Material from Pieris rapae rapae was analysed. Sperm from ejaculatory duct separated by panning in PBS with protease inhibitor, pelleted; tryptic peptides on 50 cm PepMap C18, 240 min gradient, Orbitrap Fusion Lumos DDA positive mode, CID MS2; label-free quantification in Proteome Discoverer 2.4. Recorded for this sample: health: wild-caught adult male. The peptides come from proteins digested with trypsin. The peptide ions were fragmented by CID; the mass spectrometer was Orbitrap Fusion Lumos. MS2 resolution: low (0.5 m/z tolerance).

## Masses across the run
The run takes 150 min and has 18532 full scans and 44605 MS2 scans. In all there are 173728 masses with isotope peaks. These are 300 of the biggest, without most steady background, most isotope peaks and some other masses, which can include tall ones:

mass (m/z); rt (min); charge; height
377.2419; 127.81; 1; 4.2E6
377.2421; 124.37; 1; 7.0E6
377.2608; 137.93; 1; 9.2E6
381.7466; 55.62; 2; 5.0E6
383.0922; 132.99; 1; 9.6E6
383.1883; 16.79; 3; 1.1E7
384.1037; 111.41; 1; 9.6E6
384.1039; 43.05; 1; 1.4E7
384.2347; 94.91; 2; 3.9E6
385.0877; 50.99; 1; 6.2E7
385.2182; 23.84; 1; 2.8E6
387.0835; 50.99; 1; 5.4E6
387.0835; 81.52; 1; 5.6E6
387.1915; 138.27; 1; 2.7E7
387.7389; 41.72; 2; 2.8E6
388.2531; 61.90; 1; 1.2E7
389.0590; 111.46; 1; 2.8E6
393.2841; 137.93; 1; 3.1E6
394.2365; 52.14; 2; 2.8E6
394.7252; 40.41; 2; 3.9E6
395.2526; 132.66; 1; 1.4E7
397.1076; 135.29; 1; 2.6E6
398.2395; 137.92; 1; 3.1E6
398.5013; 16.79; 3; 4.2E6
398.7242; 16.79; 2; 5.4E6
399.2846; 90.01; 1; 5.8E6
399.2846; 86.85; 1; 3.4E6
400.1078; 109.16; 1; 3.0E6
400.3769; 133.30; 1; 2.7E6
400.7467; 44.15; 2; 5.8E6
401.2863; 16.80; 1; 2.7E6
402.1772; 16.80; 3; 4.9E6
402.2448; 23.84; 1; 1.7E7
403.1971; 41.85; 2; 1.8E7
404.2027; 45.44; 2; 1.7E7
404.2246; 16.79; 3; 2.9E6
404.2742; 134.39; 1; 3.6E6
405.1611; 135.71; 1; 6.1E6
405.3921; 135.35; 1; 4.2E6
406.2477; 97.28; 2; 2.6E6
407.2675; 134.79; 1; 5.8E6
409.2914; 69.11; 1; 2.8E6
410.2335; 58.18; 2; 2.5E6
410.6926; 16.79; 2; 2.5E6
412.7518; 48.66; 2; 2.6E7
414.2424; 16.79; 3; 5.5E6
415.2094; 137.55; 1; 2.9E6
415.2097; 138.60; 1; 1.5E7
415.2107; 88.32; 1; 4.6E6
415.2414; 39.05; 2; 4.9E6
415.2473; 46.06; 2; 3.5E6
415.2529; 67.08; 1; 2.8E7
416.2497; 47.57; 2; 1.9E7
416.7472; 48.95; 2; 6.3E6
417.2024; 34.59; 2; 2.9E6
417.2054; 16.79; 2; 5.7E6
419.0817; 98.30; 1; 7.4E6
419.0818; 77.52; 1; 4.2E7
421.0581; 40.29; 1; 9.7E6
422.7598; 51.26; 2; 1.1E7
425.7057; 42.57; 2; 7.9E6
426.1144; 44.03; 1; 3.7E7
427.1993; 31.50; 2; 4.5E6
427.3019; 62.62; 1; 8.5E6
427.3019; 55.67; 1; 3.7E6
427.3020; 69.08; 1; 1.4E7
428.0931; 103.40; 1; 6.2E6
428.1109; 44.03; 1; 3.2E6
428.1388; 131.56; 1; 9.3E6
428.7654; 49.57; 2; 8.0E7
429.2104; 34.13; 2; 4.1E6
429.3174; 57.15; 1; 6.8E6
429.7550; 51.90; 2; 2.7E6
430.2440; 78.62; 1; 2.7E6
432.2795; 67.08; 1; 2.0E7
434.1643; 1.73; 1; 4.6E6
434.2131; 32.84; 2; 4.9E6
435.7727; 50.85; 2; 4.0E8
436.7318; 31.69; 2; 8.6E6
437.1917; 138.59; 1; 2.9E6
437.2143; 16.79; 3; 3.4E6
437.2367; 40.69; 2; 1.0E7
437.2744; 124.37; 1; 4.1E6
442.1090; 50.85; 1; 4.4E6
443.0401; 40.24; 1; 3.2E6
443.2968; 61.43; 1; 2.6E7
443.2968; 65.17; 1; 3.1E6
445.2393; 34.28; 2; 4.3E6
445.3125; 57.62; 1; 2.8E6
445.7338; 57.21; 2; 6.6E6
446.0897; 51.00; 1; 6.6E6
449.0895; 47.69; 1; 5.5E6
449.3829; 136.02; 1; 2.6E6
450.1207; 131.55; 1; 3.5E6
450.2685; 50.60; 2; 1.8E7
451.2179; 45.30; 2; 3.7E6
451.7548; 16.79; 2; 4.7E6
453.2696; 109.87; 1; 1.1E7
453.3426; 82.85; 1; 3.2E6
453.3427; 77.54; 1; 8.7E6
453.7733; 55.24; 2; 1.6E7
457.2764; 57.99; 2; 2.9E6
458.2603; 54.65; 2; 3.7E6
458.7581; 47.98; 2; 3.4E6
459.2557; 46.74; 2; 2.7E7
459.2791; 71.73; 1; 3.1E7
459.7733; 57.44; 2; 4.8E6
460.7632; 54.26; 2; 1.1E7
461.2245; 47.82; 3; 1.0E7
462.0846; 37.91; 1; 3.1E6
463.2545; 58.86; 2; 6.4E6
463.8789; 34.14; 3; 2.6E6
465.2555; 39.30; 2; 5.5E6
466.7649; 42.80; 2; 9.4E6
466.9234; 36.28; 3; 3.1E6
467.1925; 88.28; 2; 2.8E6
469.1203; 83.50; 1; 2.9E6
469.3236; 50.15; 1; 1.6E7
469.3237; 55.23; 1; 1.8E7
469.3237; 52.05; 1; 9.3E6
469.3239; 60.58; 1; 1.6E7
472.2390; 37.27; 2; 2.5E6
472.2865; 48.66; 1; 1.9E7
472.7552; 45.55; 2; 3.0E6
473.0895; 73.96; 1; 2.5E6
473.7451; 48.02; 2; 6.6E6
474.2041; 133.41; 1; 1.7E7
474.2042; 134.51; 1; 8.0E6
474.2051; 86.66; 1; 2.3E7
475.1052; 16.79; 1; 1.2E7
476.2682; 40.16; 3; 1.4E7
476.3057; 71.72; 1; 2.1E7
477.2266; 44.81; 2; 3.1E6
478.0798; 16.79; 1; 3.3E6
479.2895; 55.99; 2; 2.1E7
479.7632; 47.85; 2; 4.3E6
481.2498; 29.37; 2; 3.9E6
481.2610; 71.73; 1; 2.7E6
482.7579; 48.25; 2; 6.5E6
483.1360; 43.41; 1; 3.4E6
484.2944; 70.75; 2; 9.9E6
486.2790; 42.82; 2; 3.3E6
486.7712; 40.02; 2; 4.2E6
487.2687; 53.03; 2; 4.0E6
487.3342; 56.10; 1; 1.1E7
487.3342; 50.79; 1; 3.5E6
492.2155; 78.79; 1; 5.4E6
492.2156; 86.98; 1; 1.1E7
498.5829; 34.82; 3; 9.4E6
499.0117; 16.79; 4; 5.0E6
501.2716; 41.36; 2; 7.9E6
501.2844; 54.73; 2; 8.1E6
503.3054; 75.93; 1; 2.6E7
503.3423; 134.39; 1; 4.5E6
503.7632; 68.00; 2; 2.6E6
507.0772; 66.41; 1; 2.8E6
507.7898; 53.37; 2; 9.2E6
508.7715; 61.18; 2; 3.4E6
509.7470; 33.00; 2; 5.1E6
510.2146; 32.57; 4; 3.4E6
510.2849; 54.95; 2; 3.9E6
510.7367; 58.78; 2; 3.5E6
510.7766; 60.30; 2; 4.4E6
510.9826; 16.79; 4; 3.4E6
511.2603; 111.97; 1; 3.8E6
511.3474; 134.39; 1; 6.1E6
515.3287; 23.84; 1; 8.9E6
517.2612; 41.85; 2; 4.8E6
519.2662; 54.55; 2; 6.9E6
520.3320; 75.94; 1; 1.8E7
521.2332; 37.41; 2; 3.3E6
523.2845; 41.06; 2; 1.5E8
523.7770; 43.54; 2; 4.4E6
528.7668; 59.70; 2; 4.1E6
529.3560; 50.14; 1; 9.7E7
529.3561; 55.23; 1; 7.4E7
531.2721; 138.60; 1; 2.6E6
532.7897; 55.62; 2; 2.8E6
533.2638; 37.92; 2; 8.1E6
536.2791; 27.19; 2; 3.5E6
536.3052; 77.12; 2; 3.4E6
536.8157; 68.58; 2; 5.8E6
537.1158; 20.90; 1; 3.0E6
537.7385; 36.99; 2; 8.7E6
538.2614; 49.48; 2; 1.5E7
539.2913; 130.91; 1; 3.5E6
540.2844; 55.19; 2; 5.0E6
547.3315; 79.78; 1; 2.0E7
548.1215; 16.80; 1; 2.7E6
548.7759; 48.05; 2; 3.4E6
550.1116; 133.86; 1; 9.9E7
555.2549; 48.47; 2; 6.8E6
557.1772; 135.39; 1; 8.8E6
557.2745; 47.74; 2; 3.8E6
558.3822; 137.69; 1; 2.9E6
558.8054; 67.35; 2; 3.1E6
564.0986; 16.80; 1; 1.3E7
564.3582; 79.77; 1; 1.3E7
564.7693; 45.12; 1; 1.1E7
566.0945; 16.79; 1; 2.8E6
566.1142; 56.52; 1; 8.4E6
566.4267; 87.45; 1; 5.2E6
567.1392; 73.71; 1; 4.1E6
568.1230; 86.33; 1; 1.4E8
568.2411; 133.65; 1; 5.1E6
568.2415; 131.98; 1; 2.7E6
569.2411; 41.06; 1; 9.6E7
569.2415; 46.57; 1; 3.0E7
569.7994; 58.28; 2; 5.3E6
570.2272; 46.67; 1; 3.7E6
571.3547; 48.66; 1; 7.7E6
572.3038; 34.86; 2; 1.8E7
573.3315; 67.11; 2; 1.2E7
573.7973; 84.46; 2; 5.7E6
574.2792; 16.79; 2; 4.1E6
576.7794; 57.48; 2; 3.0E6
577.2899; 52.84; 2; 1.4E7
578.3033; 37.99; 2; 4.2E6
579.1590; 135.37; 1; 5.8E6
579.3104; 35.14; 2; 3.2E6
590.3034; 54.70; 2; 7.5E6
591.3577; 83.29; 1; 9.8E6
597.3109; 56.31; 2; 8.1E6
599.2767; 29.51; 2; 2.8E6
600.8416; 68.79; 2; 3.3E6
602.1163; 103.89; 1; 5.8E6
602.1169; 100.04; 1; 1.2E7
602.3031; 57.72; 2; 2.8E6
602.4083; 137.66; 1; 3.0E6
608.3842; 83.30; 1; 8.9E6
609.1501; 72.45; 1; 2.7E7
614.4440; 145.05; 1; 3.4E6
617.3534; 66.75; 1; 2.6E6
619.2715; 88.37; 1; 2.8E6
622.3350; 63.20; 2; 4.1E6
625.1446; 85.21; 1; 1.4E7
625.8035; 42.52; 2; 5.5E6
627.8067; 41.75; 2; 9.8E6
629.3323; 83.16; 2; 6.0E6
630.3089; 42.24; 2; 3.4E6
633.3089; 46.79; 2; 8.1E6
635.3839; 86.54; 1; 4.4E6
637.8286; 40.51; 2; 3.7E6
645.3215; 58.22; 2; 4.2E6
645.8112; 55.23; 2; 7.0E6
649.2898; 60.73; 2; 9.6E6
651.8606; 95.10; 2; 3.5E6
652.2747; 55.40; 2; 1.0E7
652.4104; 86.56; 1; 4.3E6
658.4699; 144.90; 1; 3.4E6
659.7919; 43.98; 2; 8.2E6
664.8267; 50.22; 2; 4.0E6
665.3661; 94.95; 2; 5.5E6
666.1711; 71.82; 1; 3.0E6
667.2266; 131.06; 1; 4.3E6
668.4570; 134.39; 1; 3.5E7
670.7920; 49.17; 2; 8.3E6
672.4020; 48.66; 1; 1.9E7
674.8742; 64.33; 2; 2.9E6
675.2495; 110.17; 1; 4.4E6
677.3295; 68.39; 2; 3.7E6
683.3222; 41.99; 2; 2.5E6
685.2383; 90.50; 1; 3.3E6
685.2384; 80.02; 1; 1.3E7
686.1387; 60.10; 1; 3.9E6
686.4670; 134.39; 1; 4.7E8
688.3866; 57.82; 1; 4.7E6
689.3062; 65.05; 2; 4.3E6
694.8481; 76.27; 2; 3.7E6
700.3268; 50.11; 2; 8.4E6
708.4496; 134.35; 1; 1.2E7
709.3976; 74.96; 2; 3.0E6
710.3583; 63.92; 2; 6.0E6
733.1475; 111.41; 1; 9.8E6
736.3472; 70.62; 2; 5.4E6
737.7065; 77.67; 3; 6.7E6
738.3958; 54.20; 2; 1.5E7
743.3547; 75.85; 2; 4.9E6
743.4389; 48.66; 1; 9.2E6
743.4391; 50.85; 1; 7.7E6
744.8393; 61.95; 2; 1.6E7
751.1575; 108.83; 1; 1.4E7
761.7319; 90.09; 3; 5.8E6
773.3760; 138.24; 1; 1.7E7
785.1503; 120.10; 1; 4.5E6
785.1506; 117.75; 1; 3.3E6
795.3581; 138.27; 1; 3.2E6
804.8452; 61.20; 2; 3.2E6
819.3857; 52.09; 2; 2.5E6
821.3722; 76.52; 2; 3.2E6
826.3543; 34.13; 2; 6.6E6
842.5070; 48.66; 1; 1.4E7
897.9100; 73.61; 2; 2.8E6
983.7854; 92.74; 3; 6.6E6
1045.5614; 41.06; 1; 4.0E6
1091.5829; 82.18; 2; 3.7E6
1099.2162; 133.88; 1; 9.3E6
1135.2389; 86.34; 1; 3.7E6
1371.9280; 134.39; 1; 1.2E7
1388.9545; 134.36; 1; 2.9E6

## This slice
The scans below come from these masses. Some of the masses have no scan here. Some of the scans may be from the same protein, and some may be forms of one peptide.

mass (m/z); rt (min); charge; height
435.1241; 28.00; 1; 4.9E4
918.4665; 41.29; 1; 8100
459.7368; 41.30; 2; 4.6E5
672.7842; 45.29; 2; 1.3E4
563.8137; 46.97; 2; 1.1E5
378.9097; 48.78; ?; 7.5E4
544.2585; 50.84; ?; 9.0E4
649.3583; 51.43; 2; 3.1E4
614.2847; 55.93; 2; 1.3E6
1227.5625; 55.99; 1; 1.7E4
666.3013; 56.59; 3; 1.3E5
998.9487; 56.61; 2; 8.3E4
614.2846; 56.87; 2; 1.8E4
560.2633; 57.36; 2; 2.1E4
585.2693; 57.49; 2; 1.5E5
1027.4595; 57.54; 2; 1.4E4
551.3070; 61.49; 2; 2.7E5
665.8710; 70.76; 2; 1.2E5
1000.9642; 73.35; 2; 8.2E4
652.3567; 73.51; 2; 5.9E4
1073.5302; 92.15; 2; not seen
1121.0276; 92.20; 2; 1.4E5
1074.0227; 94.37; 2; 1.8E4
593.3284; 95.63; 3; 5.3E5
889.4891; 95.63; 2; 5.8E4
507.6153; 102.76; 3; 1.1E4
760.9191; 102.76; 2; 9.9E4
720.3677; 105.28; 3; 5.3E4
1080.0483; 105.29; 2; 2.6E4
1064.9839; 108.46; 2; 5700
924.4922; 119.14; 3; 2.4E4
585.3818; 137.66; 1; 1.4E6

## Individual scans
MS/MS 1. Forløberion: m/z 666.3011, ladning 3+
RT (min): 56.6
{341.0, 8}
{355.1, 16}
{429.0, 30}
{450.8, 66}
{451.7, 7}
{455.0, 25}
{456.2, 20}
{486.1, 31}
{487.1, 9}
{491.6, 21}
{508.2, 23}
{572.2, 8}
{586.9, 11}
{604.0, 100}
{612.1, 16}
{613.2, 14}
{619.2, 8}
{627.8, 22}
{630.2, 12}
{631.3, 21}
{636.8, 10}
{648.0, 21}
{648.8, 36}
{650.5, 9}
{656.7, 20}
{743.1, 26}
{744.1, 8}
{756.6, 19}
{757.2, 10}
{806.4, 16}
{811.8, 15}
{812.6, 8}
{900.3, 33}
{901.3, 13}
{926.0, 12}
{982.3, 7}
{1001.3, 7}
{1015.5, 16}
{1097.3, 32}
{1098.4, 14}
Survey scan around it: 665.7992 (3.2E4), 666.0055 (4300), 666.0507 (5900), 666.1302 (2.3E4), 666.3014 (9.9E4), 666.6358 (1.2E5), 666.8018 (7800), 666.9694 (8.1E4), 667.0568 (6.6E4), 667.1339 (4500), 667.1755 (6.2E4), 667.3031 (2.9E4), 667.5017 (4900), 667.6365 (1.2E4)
Ion assignments: y9++ 450.8, b8++ 456.2, b4 486.1, b4 13C 487.1, b9++ 491.6, y10++ 508.2, y6 572.2, y13++ 627.8, b6 743.1, b6 13C 744.1, y15++ 756.6, y9 900.3, y9 13C 901.3, b18++ 926.0, b9 982.3, y10 1015.5, b10 1097.3, b10 13C 1098.4
Suggested sequence: PEC(cam)VPC(cam)PAADPC(cam)APSAGIK
Certainty: 0.90

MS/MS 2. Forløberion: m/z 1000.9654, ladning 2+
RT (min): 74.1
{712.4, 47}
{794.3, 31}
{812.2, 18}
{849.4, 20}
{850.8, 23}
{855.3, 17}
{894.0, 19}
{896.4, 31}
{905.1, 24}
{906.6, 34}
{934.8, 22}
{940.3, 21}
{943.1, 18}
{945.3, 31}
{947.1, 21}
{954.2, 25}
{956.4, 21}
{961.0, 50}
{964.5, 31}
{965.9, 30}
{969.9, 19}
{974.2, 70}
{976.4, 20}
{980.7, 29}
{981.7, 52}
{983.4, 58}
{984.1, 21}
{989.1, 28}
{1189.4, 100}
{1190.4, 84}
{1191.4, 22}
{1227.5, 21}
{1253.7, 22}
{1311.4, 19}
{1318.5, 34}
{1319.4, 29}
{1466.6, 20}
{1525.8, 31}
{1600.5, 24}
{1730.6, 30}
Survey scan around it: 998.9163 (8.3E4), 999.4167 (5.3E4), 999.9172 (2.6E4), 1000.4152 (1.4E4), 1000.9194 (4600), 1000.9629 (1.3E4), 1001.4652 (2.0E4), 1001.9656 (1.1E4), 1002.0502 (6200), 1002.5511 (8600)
Ion assignments: b7-H2O 794.3, b7 812.2, y7 849.4, y16-H2O++ 956.4, y10 1189.4, y10 13C 1190.4, y11 1318.5, y11 13C 1319.4, b14 1600.5
Suggested sequence: ATLYSFEPDQEGYVQ(deam)PR
Certainty: 0.45
Lower-ranked matches: something else (0.55)

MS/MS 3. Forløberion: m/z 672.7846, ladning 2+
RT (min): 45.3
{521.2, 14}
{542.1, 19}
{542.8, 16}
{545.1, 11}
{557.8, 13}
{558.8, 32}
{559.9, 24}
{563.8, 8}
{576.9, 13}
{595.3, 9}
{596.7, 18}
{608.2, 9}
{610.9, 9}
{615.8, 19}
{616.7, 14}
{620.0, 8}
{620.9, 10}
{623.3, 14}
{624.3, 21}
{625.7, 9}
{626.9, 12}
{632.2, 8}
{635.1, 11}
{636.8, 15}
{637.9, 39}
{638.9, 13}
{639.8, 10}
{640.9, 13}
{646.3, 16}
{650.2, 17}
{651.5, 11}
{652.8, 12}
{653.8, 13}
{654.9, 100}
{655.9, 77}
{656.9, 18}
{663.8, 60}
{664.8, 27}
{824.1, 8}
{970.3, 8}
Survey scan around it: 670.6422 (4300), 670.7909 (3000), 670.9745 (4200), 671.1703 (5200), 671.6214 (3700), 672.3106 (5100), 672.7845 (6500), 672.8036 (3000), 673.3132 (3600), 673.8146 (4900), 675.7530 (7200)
Ion assignments: y4 521.2, y9++ 557.8, b5-H2O 620.0, y10++ 623.3, b5 637.9, b5 13C 638.9, y5 650.2, prec-H2O++ 663.8, b7 824.1
Suggested sequence: VMM(ox)EMGEPYNK
Certainty: 0.40
Lower-ranked matches: VMMEM(ox)GEPYNK (0.20); something else (0.40)

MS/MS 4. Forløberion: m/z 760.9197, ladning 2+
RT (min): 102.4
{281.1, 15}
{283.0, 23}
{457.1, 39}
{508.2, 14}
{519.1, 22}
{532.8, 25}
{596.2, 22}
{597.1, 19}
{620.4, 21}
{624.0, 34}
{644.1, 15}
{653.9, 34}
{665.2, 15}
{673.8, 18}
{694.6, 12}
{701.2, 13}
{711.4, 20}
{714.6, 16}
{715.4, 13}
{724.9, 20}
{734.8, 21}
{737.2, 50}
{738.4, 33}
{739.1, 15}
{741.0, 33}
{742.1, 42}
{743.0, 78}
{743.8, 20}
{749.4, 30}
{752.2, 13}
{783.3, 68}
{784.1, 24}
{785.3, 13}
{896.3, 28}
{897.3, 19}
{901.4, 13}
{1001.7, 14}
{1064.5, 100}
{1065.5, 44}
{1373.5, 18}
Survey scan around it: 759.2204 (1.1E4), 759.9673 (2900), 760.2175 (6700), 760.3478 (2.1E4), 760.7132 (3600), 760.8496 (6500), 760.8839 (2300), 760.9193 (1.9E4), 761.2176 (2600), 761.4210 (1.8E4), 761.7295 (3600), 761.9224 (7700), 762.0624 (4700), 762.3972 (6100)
Ion assignments: b4 457.1, y4 508.2, y10++ 532.8, y12++ 653.9, b6 701.2, y7 749.4, y10 1064.5, y10 13C 1065.5
Suggested sequence: DVIEPFAGAIFTIK
Certainty: 0.90

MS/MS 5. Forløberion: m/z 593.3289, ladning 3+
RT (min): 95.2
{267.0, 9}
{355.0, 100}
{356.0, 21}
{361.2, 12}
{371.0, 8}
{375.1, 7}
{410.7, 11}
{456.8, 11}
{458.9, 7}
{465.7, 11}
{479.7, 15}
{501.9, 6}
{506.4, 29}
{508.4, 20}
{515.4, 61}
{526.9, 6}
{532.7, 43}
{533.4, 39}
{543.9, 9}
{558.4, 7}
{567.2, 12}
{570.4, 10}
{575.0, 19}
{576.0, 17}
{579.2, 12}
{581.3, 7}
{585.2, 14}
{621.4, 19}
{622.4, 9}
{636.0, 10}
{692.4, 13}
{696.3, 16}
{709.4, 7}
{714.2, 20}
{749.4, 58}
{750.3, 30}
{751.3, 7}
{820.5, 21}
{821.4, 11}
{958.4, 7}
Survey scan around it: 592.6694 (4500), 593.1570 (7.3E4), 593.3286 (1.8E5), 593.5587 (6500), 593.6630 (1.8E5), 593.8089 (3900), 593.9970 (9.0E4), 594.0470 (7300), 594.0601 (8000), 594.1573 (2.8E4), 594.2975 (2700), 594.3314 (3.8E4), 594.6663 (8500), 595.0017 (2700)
Relative to scan 4, the neutral mass is about 257.14 Da heavier. The peaks in common include that scan's y4, y7 and y10++. Moved by the same mass: scan 4's b4 to 714.2 (b6 here), b6 to 958.4 (b8 here).
Ion assignments: y3 361.2, y7++ 375.1, y8++ 410.7, b8++ 479.7, b9-H2O++ 506.4, y4 508.4, b9++ 515.4, y10++ 532.7, b10++ 543.9, b5-H2O 567.2, b11-H2O++ 570.4, b11++ 579.2, b5 585.2, y5 621.4, y5 13C 622.4, b12++ 636.0, y6 692.4, b6-H2O 696.3, b13++ 709.4, b6 714.2, y7 749.4, y7 13C 750.3, y8 820.5, y8 13C 821.4, b8 958.4
Suggested sequence: EKDVIEPFAGAIFTIK
Certainty: 0.99

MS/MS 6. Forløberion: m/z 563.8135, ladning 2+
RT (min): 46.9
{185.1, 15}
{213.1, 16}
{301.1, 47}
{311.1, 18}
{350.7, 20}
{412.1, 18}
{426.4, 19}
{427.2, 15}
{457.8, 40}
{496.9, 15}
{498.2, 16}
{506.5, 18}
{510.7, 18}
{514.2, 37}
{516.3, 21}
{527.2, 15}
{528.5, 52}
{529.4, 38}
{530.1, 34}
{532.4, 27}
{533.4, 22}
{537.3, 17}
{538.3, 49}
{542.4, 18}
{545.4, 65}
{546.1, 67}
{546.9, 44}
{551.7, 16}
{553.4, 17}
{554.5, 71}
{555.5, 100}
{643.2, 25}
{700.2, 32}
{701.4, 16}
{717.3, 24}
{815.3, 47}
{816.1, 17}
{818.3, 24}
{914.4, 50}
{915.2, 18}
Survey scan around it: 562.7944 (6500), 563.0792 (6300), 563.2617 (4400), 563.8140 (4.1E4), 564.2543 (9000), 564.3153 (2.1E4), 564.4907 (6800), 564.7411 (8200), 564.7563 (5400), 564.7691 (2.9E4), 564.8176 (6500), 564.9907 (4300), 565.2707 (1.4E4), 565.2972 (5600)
Ion assignments: a2 185.1, b2 213.1, y8++ 350.7, y10++ 457.8, y11++ 514.2, y6 546.1, prec-H2O++ 554.5, y7 643.2, y8 700.2, y8 13C 701.4, y9 815.3, y9 13C 816.1, y10 914.4, y10 13C 915.2
Suggested sequence: VLVDGPGSGVAR
Certainty: 0.99

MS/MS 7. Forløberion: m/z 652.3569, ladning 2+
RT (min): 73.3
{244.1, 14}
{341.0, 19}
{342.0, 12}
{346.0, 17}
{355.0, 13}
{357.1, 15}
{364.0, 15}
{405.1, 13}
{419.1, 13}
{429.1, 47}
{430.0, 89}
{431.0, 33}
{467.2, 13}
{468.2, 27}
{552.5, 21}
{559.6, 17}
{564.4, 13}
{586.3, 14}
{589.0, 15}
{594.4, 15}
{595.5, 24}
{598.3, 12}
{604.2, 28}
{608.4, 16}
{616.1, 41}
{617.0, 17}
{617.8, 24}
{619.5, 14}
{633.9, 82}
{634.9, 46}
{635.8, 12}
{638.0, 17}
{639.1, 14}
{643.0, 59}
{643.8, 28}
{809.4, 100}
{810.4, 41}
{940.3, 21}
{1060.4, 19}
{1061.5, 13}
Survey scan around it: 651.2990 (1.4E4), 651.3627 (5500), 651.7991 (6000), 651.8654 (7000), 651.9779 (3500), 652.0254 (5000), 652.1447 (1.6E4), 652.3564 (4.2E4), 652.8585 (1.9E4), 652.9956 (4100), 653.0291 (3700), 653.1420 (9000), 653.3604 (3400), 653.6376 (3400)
Ion assignments: y2 244.1, b3-H2O 346.0, y3 357.1, b3 364.0, y7++ 405.1, a4 467.2, y9++ 552.5, y5 598.3, prec-H2O++ 643.0, y7 809.4, y7 13C 810.4, y8 940.3, b9 1060.4, b9 13C 1061.5
Suggested sequence: LSYMPNQLLPK
Certainty: 0.99

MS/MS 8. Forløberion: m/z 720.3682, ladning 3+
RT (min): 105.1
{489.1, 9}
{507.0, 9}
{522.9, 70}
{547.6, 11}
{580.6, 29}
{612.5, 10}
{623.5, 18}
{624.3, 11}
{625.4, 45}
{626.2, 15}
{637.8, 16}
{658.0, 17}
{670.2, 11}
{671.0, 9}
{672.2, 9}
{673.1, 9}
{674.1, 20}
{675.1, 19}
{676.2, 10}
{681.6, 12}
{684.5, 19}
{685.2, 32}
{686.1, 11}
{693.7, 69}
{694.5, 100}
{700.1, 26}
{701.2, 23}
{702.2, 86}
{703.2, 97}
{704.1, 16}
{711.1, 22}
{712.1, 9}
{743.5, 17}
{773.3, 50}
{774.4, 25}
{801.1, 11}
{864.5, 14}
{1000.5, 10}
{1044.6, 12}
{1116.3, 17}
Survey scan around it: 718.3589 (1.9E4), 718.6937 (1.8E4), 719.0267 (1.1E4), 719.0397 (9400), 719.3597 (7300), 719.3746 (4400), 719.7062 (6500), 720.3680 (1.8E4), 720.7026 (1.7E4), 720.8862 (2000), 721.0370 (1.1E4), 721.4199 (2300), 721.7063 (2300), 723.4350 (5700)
Ion assignments: y9++ 522.9, y10++ 580.6, b6 674.1, y12++ 693.7, y6-H2O 702.2, y13++ 743.5, b7 773.3, b7 13C 774.4, y15++ 864.5, b9 1000.5, y9 1044.6
Suggested sequence: GGWMELVNLDPQVQANLFK
Certainty: 0.90

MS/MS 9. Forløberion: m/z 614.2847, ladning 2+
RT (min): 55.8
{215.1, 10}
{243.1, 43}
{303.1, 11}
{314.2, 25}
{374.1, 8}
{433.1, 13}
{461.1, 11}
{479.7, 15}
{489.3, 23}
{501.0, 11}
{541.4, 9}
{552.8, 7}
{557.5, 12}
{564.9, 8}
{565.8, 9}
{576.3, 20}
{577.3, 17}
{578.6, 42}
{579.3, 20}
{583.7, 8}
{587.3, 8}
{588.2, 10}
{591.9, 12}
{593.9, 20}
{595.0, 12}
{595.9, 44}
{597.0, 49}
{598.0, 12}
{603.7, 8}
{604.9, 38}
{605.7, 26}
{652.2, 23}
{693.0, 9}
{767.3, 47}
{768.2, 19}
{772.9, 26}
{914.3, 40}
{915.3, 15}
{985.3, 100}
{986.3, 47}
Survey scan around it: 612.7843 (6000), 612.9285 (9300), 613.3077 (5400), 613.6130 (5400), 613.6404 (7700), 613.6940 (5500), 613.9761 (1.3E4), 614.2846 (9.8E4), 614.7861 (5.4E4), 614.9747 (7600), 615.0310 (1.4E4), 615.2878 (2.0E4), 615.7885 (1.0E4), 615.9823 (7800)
Ion assignments: a2 215.1, b2 243.1, y2 303.1, b3 314.2, y3 374.1, a4 433.1, b4 461.1, y4 489.3, b5 576.3, prec-H2O++ 604.9, y5 652.2, y6 767.3, y6 13C 768.2, y7 914.3, y7 13C 915.3, y8 985.3, y8 13C 986.3
Suggested sequence: IEAFDYDAQR
Certainty: 0.99

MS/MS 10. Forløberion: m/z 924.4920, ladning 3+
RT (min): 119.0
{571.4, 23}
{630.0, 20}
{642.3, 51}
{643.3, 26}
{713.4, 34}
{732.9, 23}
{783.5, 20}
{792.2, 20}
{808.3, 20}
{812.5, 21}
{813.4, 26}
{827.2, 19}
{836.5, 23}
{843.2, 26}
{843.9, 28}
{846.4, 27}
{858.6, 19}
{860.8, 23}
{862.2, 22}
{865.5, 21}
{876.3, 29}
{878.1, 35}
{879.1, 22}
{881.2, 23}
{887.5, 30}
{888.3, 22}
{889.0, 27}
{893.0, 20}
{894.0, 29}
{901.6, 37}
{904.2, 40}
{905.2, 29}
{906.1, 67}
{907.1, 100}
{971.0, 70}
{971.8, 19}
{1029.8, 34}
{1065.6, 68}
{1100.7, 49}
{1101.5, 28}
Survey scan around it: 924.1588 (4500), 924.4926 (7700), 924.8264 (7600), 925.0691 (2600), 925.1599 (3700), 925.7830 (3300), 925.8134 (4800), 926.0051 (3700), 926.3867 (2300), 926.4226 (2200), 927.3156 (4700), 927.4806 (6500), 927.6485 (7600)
Ion assignments: y5 571.4, y6 642.3, y6 13C 643.3, y7 713.4, y8 812.5, y16++ 843.2, b18-H2O++ 971.0, b19++ 1029.8, b21++ 1100.7
Suggested sequence: LLDQDFGLALTPDDMLTVVAAPLVSR isolated at M+1
Certainty: 0.50
Lower-ranked matches: LLDQ(deam)DFGLALTPDDMLTVVAAPLVSR (0.10); something else (0.40)

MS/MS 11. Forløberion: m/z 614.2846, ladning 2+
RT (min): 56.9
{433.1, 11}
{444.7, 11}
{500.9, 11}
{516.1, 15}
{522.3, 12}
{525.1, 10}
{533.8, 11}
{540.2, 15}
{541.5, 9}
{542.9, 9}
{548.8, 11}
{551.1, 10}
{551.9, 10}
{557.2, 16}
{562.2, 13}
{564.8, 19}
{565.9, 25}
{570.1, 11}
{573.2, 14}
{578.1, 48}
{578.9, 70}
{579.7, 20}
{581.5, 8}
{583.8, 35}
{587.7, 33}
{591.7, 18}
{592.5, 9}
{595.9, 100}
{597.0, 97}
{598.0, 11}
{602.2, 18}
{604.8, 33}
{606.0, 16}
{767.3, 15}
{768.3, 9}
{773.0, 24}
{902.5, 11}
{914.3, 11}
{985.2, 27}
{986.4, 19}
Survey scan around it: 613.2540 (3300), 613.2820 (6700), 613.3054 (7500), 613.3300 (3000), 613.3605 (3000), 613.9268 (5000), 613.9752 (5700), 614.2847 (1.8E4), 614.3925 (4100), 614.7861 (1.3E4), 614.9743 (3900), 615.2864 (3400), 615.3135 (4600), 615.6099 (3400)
Ion assignments: prec-H2O++ 604.8, y6 767.3, y6 13C 768.3, y7 914.3
Suggested sequence: IEAFDYDAQR
Certainty: 0.90

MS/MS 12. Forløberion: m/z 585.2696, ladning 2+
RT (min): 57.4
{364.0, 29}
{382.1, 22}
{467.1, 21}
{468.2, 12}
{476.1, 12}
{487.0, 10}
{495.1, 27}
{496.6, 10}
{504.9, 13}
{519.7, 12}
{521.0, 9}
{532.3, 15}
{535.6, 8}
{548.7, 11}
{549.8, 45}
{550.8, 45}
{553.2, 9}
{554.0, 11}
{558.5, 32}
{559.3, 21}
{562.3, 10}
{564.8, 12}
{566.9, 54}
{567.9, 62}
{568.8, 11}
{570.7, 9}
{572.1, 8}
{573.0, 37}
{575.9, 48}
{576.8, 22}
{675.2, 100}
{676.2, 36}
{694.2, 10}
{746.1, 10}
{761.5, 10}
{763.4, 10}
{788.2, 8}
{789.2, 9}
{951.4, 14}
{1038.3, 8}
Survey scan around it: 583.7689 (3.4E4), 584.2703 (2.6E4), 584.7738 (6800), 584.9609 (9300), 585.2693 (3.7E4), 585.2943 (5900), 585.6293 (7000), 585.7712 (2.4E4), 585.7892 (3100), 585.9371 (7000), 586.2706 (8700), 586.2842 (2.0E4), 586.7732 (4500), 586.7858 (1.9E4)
Ion assignments: b3-H2O or y3 364.0, b3 382.1, a4 or y8-H2O++ 467.1, y8++ 476.1, b4 495.1, y9++ 519.7, prec-H2O++ 575.9, y6 675.2, y6 13C 676.2, y7 or b7-H2O 788.2, y8 951.4, y9 1038.3
Suggested sequence: MSYLPVDGC(cam)K
Certainty: 0.99

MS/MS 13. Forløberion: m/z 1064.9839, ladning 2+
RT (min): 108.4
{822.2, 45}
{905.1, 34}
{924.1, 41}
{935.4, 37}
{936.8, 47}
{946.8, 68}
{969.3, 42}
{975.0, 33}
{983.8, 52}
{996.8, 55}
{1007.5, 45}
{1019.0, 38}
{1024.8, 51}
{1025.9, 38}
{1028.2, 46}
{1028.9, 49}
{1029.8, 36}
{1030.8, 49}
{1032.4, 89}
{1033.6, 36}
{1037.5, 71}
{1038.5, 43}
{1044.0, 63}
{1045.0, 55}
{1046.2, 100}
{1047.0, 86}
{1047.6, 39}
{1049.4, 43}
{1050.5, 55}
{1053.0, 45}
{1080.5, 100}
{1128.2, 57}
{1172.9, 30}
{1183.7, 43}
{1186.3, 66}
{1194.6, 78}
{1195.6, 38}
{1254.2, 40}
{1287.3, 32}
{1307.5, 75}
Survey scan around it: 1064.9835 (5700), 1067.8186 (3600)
Ion assignments: b6 822.2, b7 935.4, b8 1049.4, y10 1080.5, y11 1194.6, y11 13C 1195.6, y12 1307.5
Suggested sequence: AC(cam)C(cam)WMLLNPEAMASVFTK
Certainty: 0.55
Lower-ranked matches: something else (0.45)

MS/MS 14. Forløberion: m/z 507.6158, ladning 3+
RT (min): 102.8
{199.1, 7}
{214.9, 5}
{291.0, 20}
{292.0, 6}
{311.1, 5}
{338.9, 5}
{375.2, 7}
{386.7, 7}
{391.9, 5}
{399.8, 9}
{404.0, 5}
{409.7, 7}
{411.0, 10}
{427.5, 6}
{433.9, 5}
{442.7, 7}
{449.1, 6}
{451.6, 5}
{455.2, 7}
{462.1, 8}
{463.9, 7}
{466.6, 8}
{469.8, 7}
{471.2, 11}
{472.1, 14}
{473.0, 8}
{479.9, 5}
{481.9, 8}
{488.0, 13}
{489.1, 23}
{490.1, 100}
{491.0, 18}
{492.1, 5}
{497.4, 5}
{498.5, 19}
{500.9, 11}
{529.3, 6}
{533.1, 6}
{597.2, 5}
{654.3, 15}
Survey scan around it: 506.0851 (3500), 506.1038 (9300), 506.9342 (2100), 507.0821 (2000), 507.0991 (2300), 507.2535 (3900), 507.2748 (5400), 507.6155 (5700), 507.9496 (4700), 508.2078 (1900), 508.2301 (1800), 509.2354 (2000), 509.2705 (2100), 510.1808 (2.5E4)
Ion assignments: y8++ 411.0, b10-H2O++ 498.5, y12++ 654.3
Suggested sequence: DVIEPFAGAIFTIK
Certainty: 0.90

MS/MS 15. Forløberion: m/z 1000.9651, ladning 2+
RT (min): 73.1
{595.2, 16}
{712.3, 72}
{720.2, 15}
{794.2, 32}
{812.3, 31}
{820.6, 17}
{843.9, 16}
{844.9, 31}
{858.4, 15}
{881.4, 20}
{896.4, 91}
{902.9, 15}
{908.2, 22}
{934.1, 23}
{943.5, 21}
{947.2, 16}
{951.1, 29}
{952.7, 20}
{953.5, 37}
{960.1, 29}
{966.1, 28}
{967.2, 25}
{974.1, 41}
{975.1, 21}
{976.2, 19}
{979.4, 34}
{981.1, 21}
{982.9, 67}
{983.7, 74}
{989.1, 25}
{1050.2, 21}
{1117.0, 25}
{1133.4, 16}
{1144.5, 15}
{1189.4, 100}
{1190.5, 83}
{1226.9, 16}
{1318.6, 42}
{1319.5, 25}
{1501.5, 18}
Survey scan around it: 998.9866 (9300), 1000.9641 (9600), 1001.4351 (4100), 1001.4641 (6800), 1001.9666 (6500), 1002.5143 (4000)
Ion assignments: y10++ 595.2, y6 720.2, b7-H2O 794.2, b7 812.3, y14++ 858.4, a8 881.4, y10 1189.4, y10 13C 1190.5, y11 1318.6, y11 13C 1319.5, b13 1501.5
Suggested sequence: ATLYSFEPDQEGYVQ(deam)PR
Certainty: 0.60
Lower-ranked matches: something else (0.40)

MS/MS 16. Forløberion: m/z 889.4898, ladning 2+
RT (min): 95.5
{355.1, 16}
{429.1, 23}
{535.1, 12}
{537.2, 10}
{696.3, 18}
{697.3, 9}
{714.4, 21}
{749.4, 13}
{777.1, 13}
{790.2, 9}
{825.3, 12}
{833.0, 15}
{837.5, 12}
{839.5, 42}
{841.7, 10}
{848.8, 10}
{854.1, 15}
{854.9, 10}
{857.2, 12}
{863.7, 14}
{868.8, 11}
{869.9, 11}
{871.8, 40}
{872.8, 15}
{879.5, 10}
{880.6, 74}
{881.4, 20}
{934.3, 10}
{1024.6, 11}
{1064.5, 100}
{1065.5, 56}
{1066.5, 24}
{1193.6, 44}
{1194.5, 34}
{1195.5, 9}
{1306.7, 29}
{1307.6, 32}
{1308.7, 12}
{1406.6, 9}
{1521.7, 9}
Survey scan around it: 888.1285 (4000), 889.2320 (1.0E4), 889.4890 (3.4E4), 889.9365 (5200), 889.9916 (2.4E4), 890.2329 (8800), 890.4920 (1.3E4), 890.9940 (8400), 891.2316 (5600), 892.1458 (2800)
Against scan 4, this peptide measures about 257.14 Da heavier. Shared peaks include that scan's y7 and y10. Moved by the same mass: that scan's b4 to 714.4 (b6 here).
Ion assignments: b3-H2O 355.1, b6-H2O 696.3, b6 714.4, y7 749.4, y15++ 825.3, prec-H2O++ 880.6, y10 1064.5, y10 13C 1065.5, y11 1193.6, y11 13C 1194.5, y12 1306.7
Suggested sequence: EKDVIEPFAGAIFTIK
Certainty: 0.90

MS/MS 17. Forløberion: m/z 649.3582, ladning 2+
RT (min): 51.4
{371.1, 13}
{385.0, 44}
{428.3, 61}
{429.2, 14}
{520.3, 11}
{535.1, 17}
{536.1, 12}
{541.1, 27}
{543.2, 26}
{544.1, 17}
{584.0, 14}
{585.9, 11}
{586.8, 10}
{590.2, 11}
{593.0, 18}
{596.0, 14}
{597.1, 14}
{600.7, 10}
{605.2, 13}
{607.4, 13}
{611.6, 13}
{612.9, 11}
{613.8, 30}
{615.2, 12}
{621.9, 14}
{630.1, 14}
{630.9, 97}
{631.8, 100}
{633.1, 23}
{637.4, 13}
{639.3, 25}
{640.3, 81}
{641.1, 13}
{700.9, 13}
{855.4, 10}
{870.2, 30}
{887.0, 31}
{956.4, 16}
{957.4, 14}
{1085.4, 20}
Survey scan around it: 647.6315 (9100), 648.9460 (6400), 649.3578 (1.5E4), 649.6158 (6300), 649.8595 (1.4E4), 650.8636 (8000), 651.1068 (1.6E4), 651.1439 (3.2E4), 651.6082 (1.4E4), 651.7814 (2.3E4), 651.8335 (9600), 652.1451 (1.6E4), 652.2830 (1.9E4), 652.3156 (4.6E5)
Ion assignments: y3 371.1, y4 or y8++ 428.3, y5 541.1, y10++ 543.2, y11++ 593.0, prec-H2O++ 640.3, y8 855.4, b8 870.2, y9 956.4, y10 1085.4
Suggested sequence: LVETGQEIGPVR
Certainty: 0.99

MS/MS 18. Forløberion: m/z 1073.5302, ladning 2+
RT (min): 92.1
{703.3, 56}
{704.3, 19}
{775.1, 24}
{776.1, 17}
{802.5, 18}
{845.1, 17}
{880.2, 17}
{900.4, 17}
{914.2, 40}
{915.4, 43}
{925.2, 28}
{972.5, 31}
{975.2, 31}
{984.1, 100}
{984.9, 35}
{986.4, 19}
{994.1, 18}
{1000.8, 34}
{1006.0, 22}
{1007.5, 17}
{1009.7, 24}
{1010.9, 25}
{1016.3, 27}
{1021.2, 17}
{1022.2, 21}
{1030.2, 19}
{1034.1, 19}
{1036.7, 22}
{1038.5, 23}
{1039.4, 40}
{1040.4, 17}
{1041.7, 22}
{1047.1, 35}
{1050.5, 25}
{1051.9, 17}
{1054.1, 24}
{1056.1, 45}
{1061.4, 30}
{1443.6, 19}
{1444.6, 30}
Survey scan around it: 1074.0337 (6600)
Ion assignments: y8 703.3, y8 13C 704.3, y9 802.5, y18++ 914.2, y10 915.4, b9-NH3 or y20++ 1016.3, b13 1443.6
Suggested sequence: DGFPSDWNNVVLVGGASNGIK
Certainty: 0.90

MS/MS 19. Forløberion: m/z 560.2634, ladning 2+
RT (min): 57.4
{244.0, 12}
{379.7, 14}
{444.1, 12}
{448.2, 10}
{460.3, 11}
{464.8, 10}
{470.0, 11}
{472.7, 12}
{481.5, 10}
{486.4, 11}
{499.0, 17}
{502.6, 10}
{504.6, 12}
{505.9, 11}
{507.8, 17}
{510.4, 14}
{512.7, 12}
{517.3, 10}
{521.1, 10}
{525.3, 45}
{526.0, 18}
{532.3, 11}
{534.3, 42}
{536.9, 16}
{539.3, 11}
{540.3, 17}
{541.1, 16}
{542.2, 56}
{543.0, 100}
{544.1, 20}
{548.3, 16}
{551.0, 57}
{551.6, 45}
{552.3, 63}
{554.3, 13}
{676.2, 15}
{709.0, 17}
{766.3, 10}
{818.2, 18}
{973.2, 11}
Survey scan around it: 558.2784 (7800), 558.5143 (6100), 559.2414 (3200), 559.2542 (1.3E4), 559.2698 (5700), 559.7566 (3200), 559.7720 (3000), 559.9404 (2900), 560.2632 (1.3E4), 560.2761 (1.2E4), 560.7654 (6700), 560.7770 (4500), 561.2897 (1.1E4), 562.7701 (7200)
Ion assignments: b4 460.3, y4 532.3, prec-H2O++ 551.0, y7 818.2
Suggested sequence: WDASQWAQK
Certainty: 0.45
Lower-ranked matches: something else (0.55)

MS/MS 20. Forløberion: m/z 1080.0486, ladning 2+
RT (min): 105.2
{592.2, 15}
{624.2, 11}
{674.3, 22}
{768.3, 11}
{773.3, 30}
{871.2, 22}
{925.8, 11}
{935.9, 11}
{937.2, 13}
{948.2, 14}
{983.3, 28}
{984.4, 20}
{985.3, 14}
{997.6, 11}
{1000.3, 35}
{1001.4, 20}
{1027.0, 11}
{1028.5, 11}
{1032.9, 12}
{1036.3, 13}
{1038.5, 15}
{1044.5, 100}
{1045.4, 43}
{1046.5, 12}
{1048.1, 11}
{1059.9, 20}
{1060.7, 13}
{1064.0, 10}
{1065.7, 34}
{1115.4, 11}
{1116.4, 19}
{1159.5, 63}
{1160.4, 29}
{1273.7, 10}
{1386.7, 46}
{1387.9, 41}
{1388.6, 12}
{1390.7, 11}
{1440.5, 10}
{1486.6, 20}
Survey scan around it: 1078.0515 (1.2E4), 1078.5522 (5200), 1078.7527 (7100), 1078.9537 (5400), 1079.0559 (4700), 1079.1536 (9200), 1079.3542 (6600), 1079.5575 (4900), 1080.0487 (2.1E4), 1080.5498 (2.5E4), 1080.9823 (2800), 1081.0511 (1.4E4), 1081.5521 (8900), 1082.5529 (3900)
Same neutral mass as scan 8, in a different charge state and at about the same time. Recurring here: that scan's b6, b7, b9 and y9.
Ion assignments: b6 674.3, b7 773.3, b9 1000.3, b9 13C 1001.4, y9 1044.5, y9 13C 1045.4, b10 1115.4, y10 1159.5, y10 13C 1160.4, y12 1386.7, y12 13C 1387.9
Suggested sequence: GGWMELVNLDPQVQANLFK
Certainty: 0.90

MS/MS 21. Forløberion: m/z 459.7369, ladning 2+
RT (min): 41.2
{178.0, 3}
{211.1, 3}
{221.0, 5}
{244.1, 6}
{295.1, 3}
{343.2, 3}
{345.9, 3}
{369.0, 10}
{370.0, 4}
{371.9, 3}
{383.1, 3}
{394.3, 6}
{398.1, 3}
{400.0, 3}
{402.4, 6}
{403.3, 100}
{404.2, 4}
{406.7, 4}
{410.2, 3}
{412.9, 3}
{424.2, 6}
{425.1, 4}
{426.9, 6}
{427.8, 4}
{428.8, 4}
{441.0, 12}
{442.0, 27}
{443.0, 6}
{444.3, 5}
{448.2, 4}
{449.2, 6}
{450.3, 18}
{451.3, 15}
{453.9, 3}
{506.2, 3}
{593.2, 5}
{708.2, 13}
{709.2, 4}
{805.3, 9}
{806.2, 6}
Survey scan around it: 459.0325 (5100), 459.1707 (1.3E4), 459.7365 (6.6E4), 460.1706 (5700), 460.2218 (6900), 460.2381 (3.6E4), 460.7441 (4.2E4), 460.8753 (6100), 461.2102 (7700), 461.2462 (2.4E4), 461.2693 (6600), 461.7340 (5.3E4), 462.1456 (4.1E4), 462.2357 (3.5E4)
Ion assignments: b2 211.1, y3 343.2, y7++ 403.3, prec-H2O++ 450.3, y4 506.2, y5 593.2, y6 708.2, y6 13C 709.2, y7 805.3, y7 13C 806.2
Suggested sequence: IPDSYAPR
Certainty: 0.95

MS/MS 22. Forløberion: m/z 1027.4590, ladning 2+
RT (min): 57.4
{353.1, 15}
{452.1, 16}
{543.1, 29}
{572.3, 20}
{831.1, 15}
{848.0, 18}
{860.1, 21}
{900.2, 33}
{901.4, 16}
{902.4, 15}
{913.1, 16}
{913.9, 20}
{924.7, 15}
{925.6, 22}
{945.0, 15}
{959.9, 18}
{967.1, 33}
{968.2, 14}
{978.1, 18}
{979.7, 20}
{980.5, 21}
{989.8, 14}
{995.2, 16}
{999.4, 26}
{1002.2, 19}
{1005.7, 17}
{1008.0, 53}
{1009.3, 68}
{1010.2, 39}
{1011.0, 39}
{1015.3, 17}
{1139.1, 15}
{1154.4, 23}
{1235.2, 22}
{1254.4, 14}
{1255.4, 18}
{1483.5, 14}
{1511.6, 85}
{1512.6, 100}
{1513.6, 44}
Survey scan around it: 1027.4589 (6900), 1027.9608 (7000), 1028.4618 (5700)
Ion assignments: b4 543.1, y6 572.3, y9 900.2, y9 13C 901.4, y10 1015.3, b10 1154.4, y13 1254.4, y15 1511.6, y15 13C 1512.6
Suggested sequence: (cam)-PEC(cam)VPC(cam)PAADPC(cam)APSAGIK
Certainty: 0.35
Lower-ranked matches: something else (0.65)

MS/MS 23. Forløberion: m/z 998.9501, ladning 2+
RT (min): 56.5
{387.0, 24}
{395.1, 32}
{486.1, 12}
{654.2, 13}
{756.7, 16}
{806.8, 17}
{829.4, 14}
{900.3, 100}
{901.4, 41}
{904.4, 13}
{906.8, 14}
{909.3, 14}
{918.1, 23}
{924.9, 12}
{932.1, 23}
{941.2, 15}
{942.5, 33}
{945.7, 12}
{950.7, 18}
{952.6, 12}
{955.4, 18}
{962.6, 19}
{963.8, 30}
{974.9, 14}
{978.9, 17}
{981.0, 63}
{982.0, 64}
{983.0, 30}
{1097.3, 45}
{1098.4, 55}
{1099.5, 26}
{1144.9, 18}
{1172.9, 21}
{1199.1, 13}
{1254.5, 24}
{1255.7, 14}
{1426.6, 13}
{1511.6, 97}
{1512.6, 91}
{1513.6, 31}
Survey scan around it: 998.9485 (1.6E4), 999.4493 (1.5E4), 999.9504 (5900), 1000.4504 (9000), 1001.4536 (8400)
The same neutral mass as scan 1, in a different charge state and at about the same time. Shared peaks include scan 1's b4, b10, y9 and y15++.
Ion assignments: b3 387.0, b4 486.1, y15++ 756.7, y9 900.3, y9 13C 901.4, b10 1097.3, y13 1254.5, y13 13C 1255.7, y15 1511.6, y15 13C 1512.6
Suggested sequence: PEC(cam)VPC(cam)PAADPC(cam)APSAGIK
Certainty: 0.90

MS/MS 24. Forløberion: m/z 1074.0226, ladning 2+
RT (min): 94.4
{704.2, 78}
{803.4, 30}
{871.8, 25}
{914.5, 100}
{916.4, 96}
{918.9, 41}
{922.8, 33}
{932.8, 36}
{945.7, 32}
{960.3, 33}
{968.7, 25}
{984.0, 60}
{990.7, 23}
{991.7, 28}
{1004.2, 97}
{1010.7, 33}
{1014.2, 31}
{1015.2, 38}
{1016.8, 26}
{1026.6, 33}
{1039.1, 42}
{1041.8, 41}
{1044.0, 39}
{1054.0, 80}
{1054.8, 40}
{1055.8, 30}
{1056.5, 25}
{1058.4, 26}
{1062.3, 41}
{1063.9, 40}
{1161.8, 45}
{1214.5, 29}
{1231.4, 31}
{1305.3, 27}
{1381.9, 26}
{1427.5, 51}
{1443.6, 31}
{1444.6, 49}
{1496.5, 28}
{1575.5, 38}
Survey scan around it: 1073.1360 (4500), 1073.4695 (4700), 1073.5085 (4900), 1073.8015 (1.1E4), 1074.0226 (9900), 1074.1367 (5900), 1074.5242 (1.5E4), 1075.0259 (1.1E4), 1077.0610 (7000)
Ion assignments: y8 704.2, y9 803.4, y18++ 914.5, y10 916.4, b9-H2O 1015.2, y20++ 1016.8, b11-NH3 1214.5, b11 1231.4, b13 1443.6
Suggested sequence: DGFPSDWNNVVLVGGASN(deam)GIK
Certainty: 0.80
Lower-ranked matches: something else (0.20)

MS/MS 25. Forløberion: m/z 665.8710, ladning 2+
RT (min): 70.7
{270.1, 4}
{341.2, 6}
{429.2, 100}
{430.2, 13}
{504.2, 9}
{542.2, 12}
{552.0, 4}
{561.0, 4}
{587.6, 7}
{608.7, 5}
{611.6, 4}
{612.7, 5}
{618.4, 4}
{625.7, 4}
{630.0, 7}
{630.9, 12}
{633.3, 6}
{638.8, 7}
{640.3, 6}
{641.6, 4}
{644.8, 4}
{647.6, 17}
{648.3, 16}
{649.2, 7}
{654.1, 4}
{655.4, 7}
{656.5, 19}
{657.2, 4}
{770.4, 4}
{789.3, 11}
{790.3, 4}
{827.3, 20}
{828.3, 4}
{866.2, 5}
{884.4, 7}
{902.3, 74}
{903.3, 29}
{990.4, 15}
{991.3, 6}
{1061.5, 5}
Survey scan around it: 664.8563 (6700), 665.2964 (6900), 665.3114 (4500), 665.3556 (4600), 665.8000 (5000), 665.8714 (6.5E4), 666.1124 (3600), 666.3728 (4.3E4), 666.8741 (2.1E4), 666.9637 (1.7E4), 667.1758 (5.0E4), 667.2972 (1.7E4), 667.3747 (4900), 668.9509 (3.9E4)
Ion assignments: b3 270.1, b4 341.2, y4 429.2, y4 13C 430.2, b5 504.2, y5 542.2, a7 648.3, y6 655.4, y7 770.4, b8 789.3, b8 13C 790.3, y8 827.3, y8 13C 828.3, b9-H2O 884.4, b9 902.3, b9 13C 903.3, y9 990.4, y9 13C 991.3, y10 1061.5
Suggested sequence: GIVAYGDIIPGQK
Certainty: 0.99

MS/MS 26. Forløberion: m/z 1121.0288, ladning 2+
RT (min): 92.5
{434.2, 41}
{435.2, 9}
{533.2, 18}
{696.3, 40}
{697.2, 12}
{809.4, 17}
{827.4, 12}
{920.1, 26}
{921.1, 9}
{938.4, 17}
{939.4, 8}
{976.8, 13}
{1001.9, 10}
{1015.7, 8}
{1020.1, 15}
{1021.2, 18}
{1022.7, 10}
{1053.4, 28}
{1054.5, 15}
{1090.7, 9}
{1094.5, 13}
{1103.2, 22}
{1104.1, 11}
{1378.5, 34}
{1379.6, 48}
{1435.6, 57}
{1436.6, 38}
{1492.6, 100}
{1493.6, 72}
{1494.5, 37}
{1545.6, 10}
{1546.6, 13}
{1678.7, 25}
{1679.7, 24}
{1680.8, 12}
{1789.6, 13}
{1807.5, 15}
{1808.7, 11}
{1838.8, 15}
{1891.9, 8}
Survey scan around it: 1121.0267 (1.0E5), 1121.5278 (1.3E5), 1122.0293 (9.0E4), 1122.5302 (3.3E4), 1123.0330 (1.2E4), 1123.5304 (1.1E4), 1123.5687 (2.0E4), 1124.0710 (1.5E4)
Ion assignments: y4 434.2, y4 13C 435.2, y5 533.2, y6 696.3, y6 13C 697.2, y7 809.4, y16++ 920.1, y8 938.4, y8 13C 939.4, y18++ 1020.1, y9 1053.4, y9 13C 1054.5, y12 1378.5, y13 1435.6, y13 13C 1436.6, y14 1492.6, y14 13C 1493.6, b14 1545.6, y15 1678.7, y15 13C 1679.7, y16 1838.8
Suggested sequence: TTSLC(cam)WGGPDLDELYVTTGR
Certainty: 0.99

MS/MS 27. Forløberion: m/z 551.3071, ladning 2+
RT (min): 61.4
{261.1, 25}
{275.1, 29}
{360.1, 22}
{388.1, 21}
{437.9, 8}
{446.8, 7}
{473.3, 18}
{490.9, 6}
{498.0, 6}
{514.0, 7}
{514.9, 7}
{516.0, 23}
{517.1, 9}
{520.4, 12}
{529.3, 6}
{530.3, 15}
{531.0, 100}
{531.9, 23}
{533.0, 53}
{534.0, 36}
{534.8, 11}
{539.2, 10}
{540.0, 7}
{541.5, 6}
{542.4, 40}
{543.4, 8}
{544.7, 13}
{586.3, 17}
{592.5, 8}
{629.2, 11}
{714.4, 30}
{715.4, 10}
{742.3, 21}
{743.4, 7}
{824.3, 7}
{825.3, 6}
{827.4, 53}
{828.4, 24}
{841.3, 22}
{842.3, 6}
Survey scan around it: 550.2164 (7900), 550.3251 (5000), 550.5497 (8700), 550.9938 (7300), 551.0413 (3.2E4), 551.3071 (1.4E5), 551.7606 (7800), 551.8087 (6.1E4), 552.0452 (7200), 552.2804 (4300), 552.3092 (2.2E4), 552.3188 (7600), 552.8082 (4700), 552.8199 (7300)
Ion assignments: y2 261.1, b2 275.1, y3 or a3 360.1, b3 388.1, y4 473.3, b4-H2O 498.0, b4 516.0, b4 13C 517.1, prec-H2O++ 542.4, y5 586.3, b5 629.2, y6 714.4, y6 13C 715.4, b6 742.3, b6 13C 743.4, b7-NH3 824.3, y7 827.4, y7 13C 828.4, b7 841.3, b7 13C 842.3
Suggested sequence: NC(cam)LQLLVNK
Certainty: 0.99

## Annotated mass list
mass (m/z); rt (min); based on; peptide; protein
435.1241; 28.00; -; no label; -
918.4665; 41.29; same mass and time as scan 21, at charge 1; IPDSYAPR; Stabilizer of axonemal microtubules 1 (A0A9P0TI85)
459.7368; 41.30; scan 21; IPDSYAPR; Stabilizer of axonemal microtubules 1 (A0A9P0TI85)
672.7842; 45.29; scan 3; VMM(ox)EMGEPYNK (only a guess); alanine transaminase (A0A9P0TQG0), if the peptide is right
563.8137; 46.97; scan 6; VLVDGPGSGVAR; Large ribosomal subunit protein eL14 (A0A9P0TCB3)
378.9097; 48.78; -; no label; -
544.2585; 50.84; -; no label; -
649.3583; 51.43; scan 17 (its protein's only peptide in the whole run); LVETGQEIGPVR; Uncharacterized protein (A0A9P0TVW0) (rests on one peptide)
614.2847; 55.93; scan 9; IEAFDYDAQR; SMP-30/Gluconolactonase/LRE-like region domain-containing protein (A0A9P0X9B8)
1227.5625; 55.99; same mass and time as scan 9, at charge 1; IEAFDYDAQR; SMP-30/Gluconolactonase/LRE-like region domain-containing protein (A0A9P0X9B8)
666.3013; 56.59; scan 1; PEC(cam)VPC(cam)PAADPC(cam)APSAGIK; Stabilizer of axonemal microtubules 1 (A0A9P0TI85)
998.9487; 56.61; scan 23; PEC(cam)VPC(cam)PAADPC(cam)APSAGIK; Stabilizer of axonemal microtubules 1 (A0A9P0TI85)
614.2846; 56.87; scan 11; IEAFDYDAQR; SMP-30/Gluconolactonase/LRE-like region domain-containing protein (A0A9P0X9B8)
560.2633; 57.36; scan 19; WDASQWAQK (only a guess); Large ribosomal subunit protein eL14 (A0A9P0TCB3), if the peptide is right
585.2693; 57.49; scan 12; MSYLPVDGC(cam)K; Stabilizer of axonemal microtubules 1 (A0A9P0TI85)
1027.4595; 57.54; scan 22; (cam)-PEC(cam)VPC(cam)PAADPC(cam)APSAGIK (only a guess); Stabilizer of axonemal microtubules 1 (A0A9P0TI85), if the peptide is right
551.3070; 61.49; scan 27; NC(cam)LQLLVNK; alanine transaminase (A0A9P0TQG0)
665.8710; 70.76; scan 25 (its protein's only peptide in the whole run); GIVAYGDIIPGQK; Peptidase S1 domain-containing protein (A0A821KZ50) (rests on one peptide)
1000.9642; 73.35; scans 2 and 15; ATLYSFEPDQEGYVQ(deam)PR (uncertain); SMP-30/Gluconolactonase/LRE-like region domain-containing protein (A0A9P0X9B8), if the peptide is right
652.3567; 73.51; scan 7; LSYMPNQLLPK; Stabilizer of axonemal microtubules 1 (A0A9P0TI85)
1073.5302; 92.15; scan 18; DGFPSDWNNVVLVGGASNGIK; a variant or close relative of alanine transaminase (A0A9P0TQG0)
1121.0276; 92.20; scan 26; TTSLC(cam)WGGPDLDELYVTTGR; SMP-30/Gluconolactonase/LRE-like region domain-containing protein (A0A9P0X9B8)
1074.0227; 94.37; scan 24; DGFPSDWNNVVLVGGASN(deam)GIK (uncertain); a variant or close relative of alanine transaminase (A0A9P0TQG0), if the peptide is right
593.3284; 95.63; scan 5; EKDVIEPFAGAIFTIK; SMP-30/Gluconolactonase/LRE-like region domain-containing protein (A0A9P0X9B8)
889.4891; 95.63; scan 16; EKDVIEPFAGAIFTIK; SMP-30/Gluconolactonase/LRE-like region domain-containing protein (A0A9P0X9B8)
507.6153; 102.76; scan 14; DVIEPFAGAIFTIK; SMP-30/Gluconolactonase/LRE-like region domain-containing protein (A0A9P0X9B8)
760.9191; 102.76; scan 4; DVIEPFAGAIFTIK; SMP-30/Gluconolactonase/LRE-like region domain-containing protein (A0A9P0X9B8)
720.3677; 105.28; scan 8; GGWMELVNLDPQVQANLFK; alanine transaminase (A0A9P0TQG0)
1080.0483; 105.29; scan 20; GGWMELVNLDPQVQANLFK; alanine transaminase (A0A9P0TQG0)
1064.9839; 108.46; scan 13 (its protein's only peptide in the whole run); AC(cam)C(cam)WMLLNPEAMASVFTK (uncertain); Uncharacterized protein (A0A9P0SW69), if the peptide is right (rests on one peptide)
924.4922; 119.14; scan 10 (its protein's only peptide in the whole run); LLDQDFGLALTPDDMLTVVAAPLVSR isolated at M+1 (only a guess); SHSP domain-containing protein (A0A9P0TI28), if the peptide is right (rests on one peptide)
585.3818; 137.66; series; probably a PEG-type polymer or detergent, one of a series with steps of C2H4O; -

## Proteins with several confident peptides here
- Scans 1, 7, 12, 21 and 23: 4 peptides of Stabilizer of axonemal microtubules 1 (PIBRA_LOCUS6462, A0A9P0TI85, Pieris brassicae). These scans cover residues 2-20, 59-66, 84-93 and 224-234 of its 493 residues. Scan 22 may belong here too.
- Scans 4, 5, 9, 11, 14, 16 and 26: 4 peptides of SMP-30/Gluconolactonase/LRE-like region domain-containing protein (PIBRA_LOCUS4645, A0A9P0X9B8, Pieris brassicae). These scans cover residues 182-191 and 255-290 of its 310 residues. Scans 2 and 15 may belong here too.
- Scans 8, 18, 20 and 27: 3 peptides of alanine transaminase (PIBRA_LOCUS9335, A0A9P0TQG0, Pieris brassicae) or of its close relatives. Scans 3 and 24 may belong here too.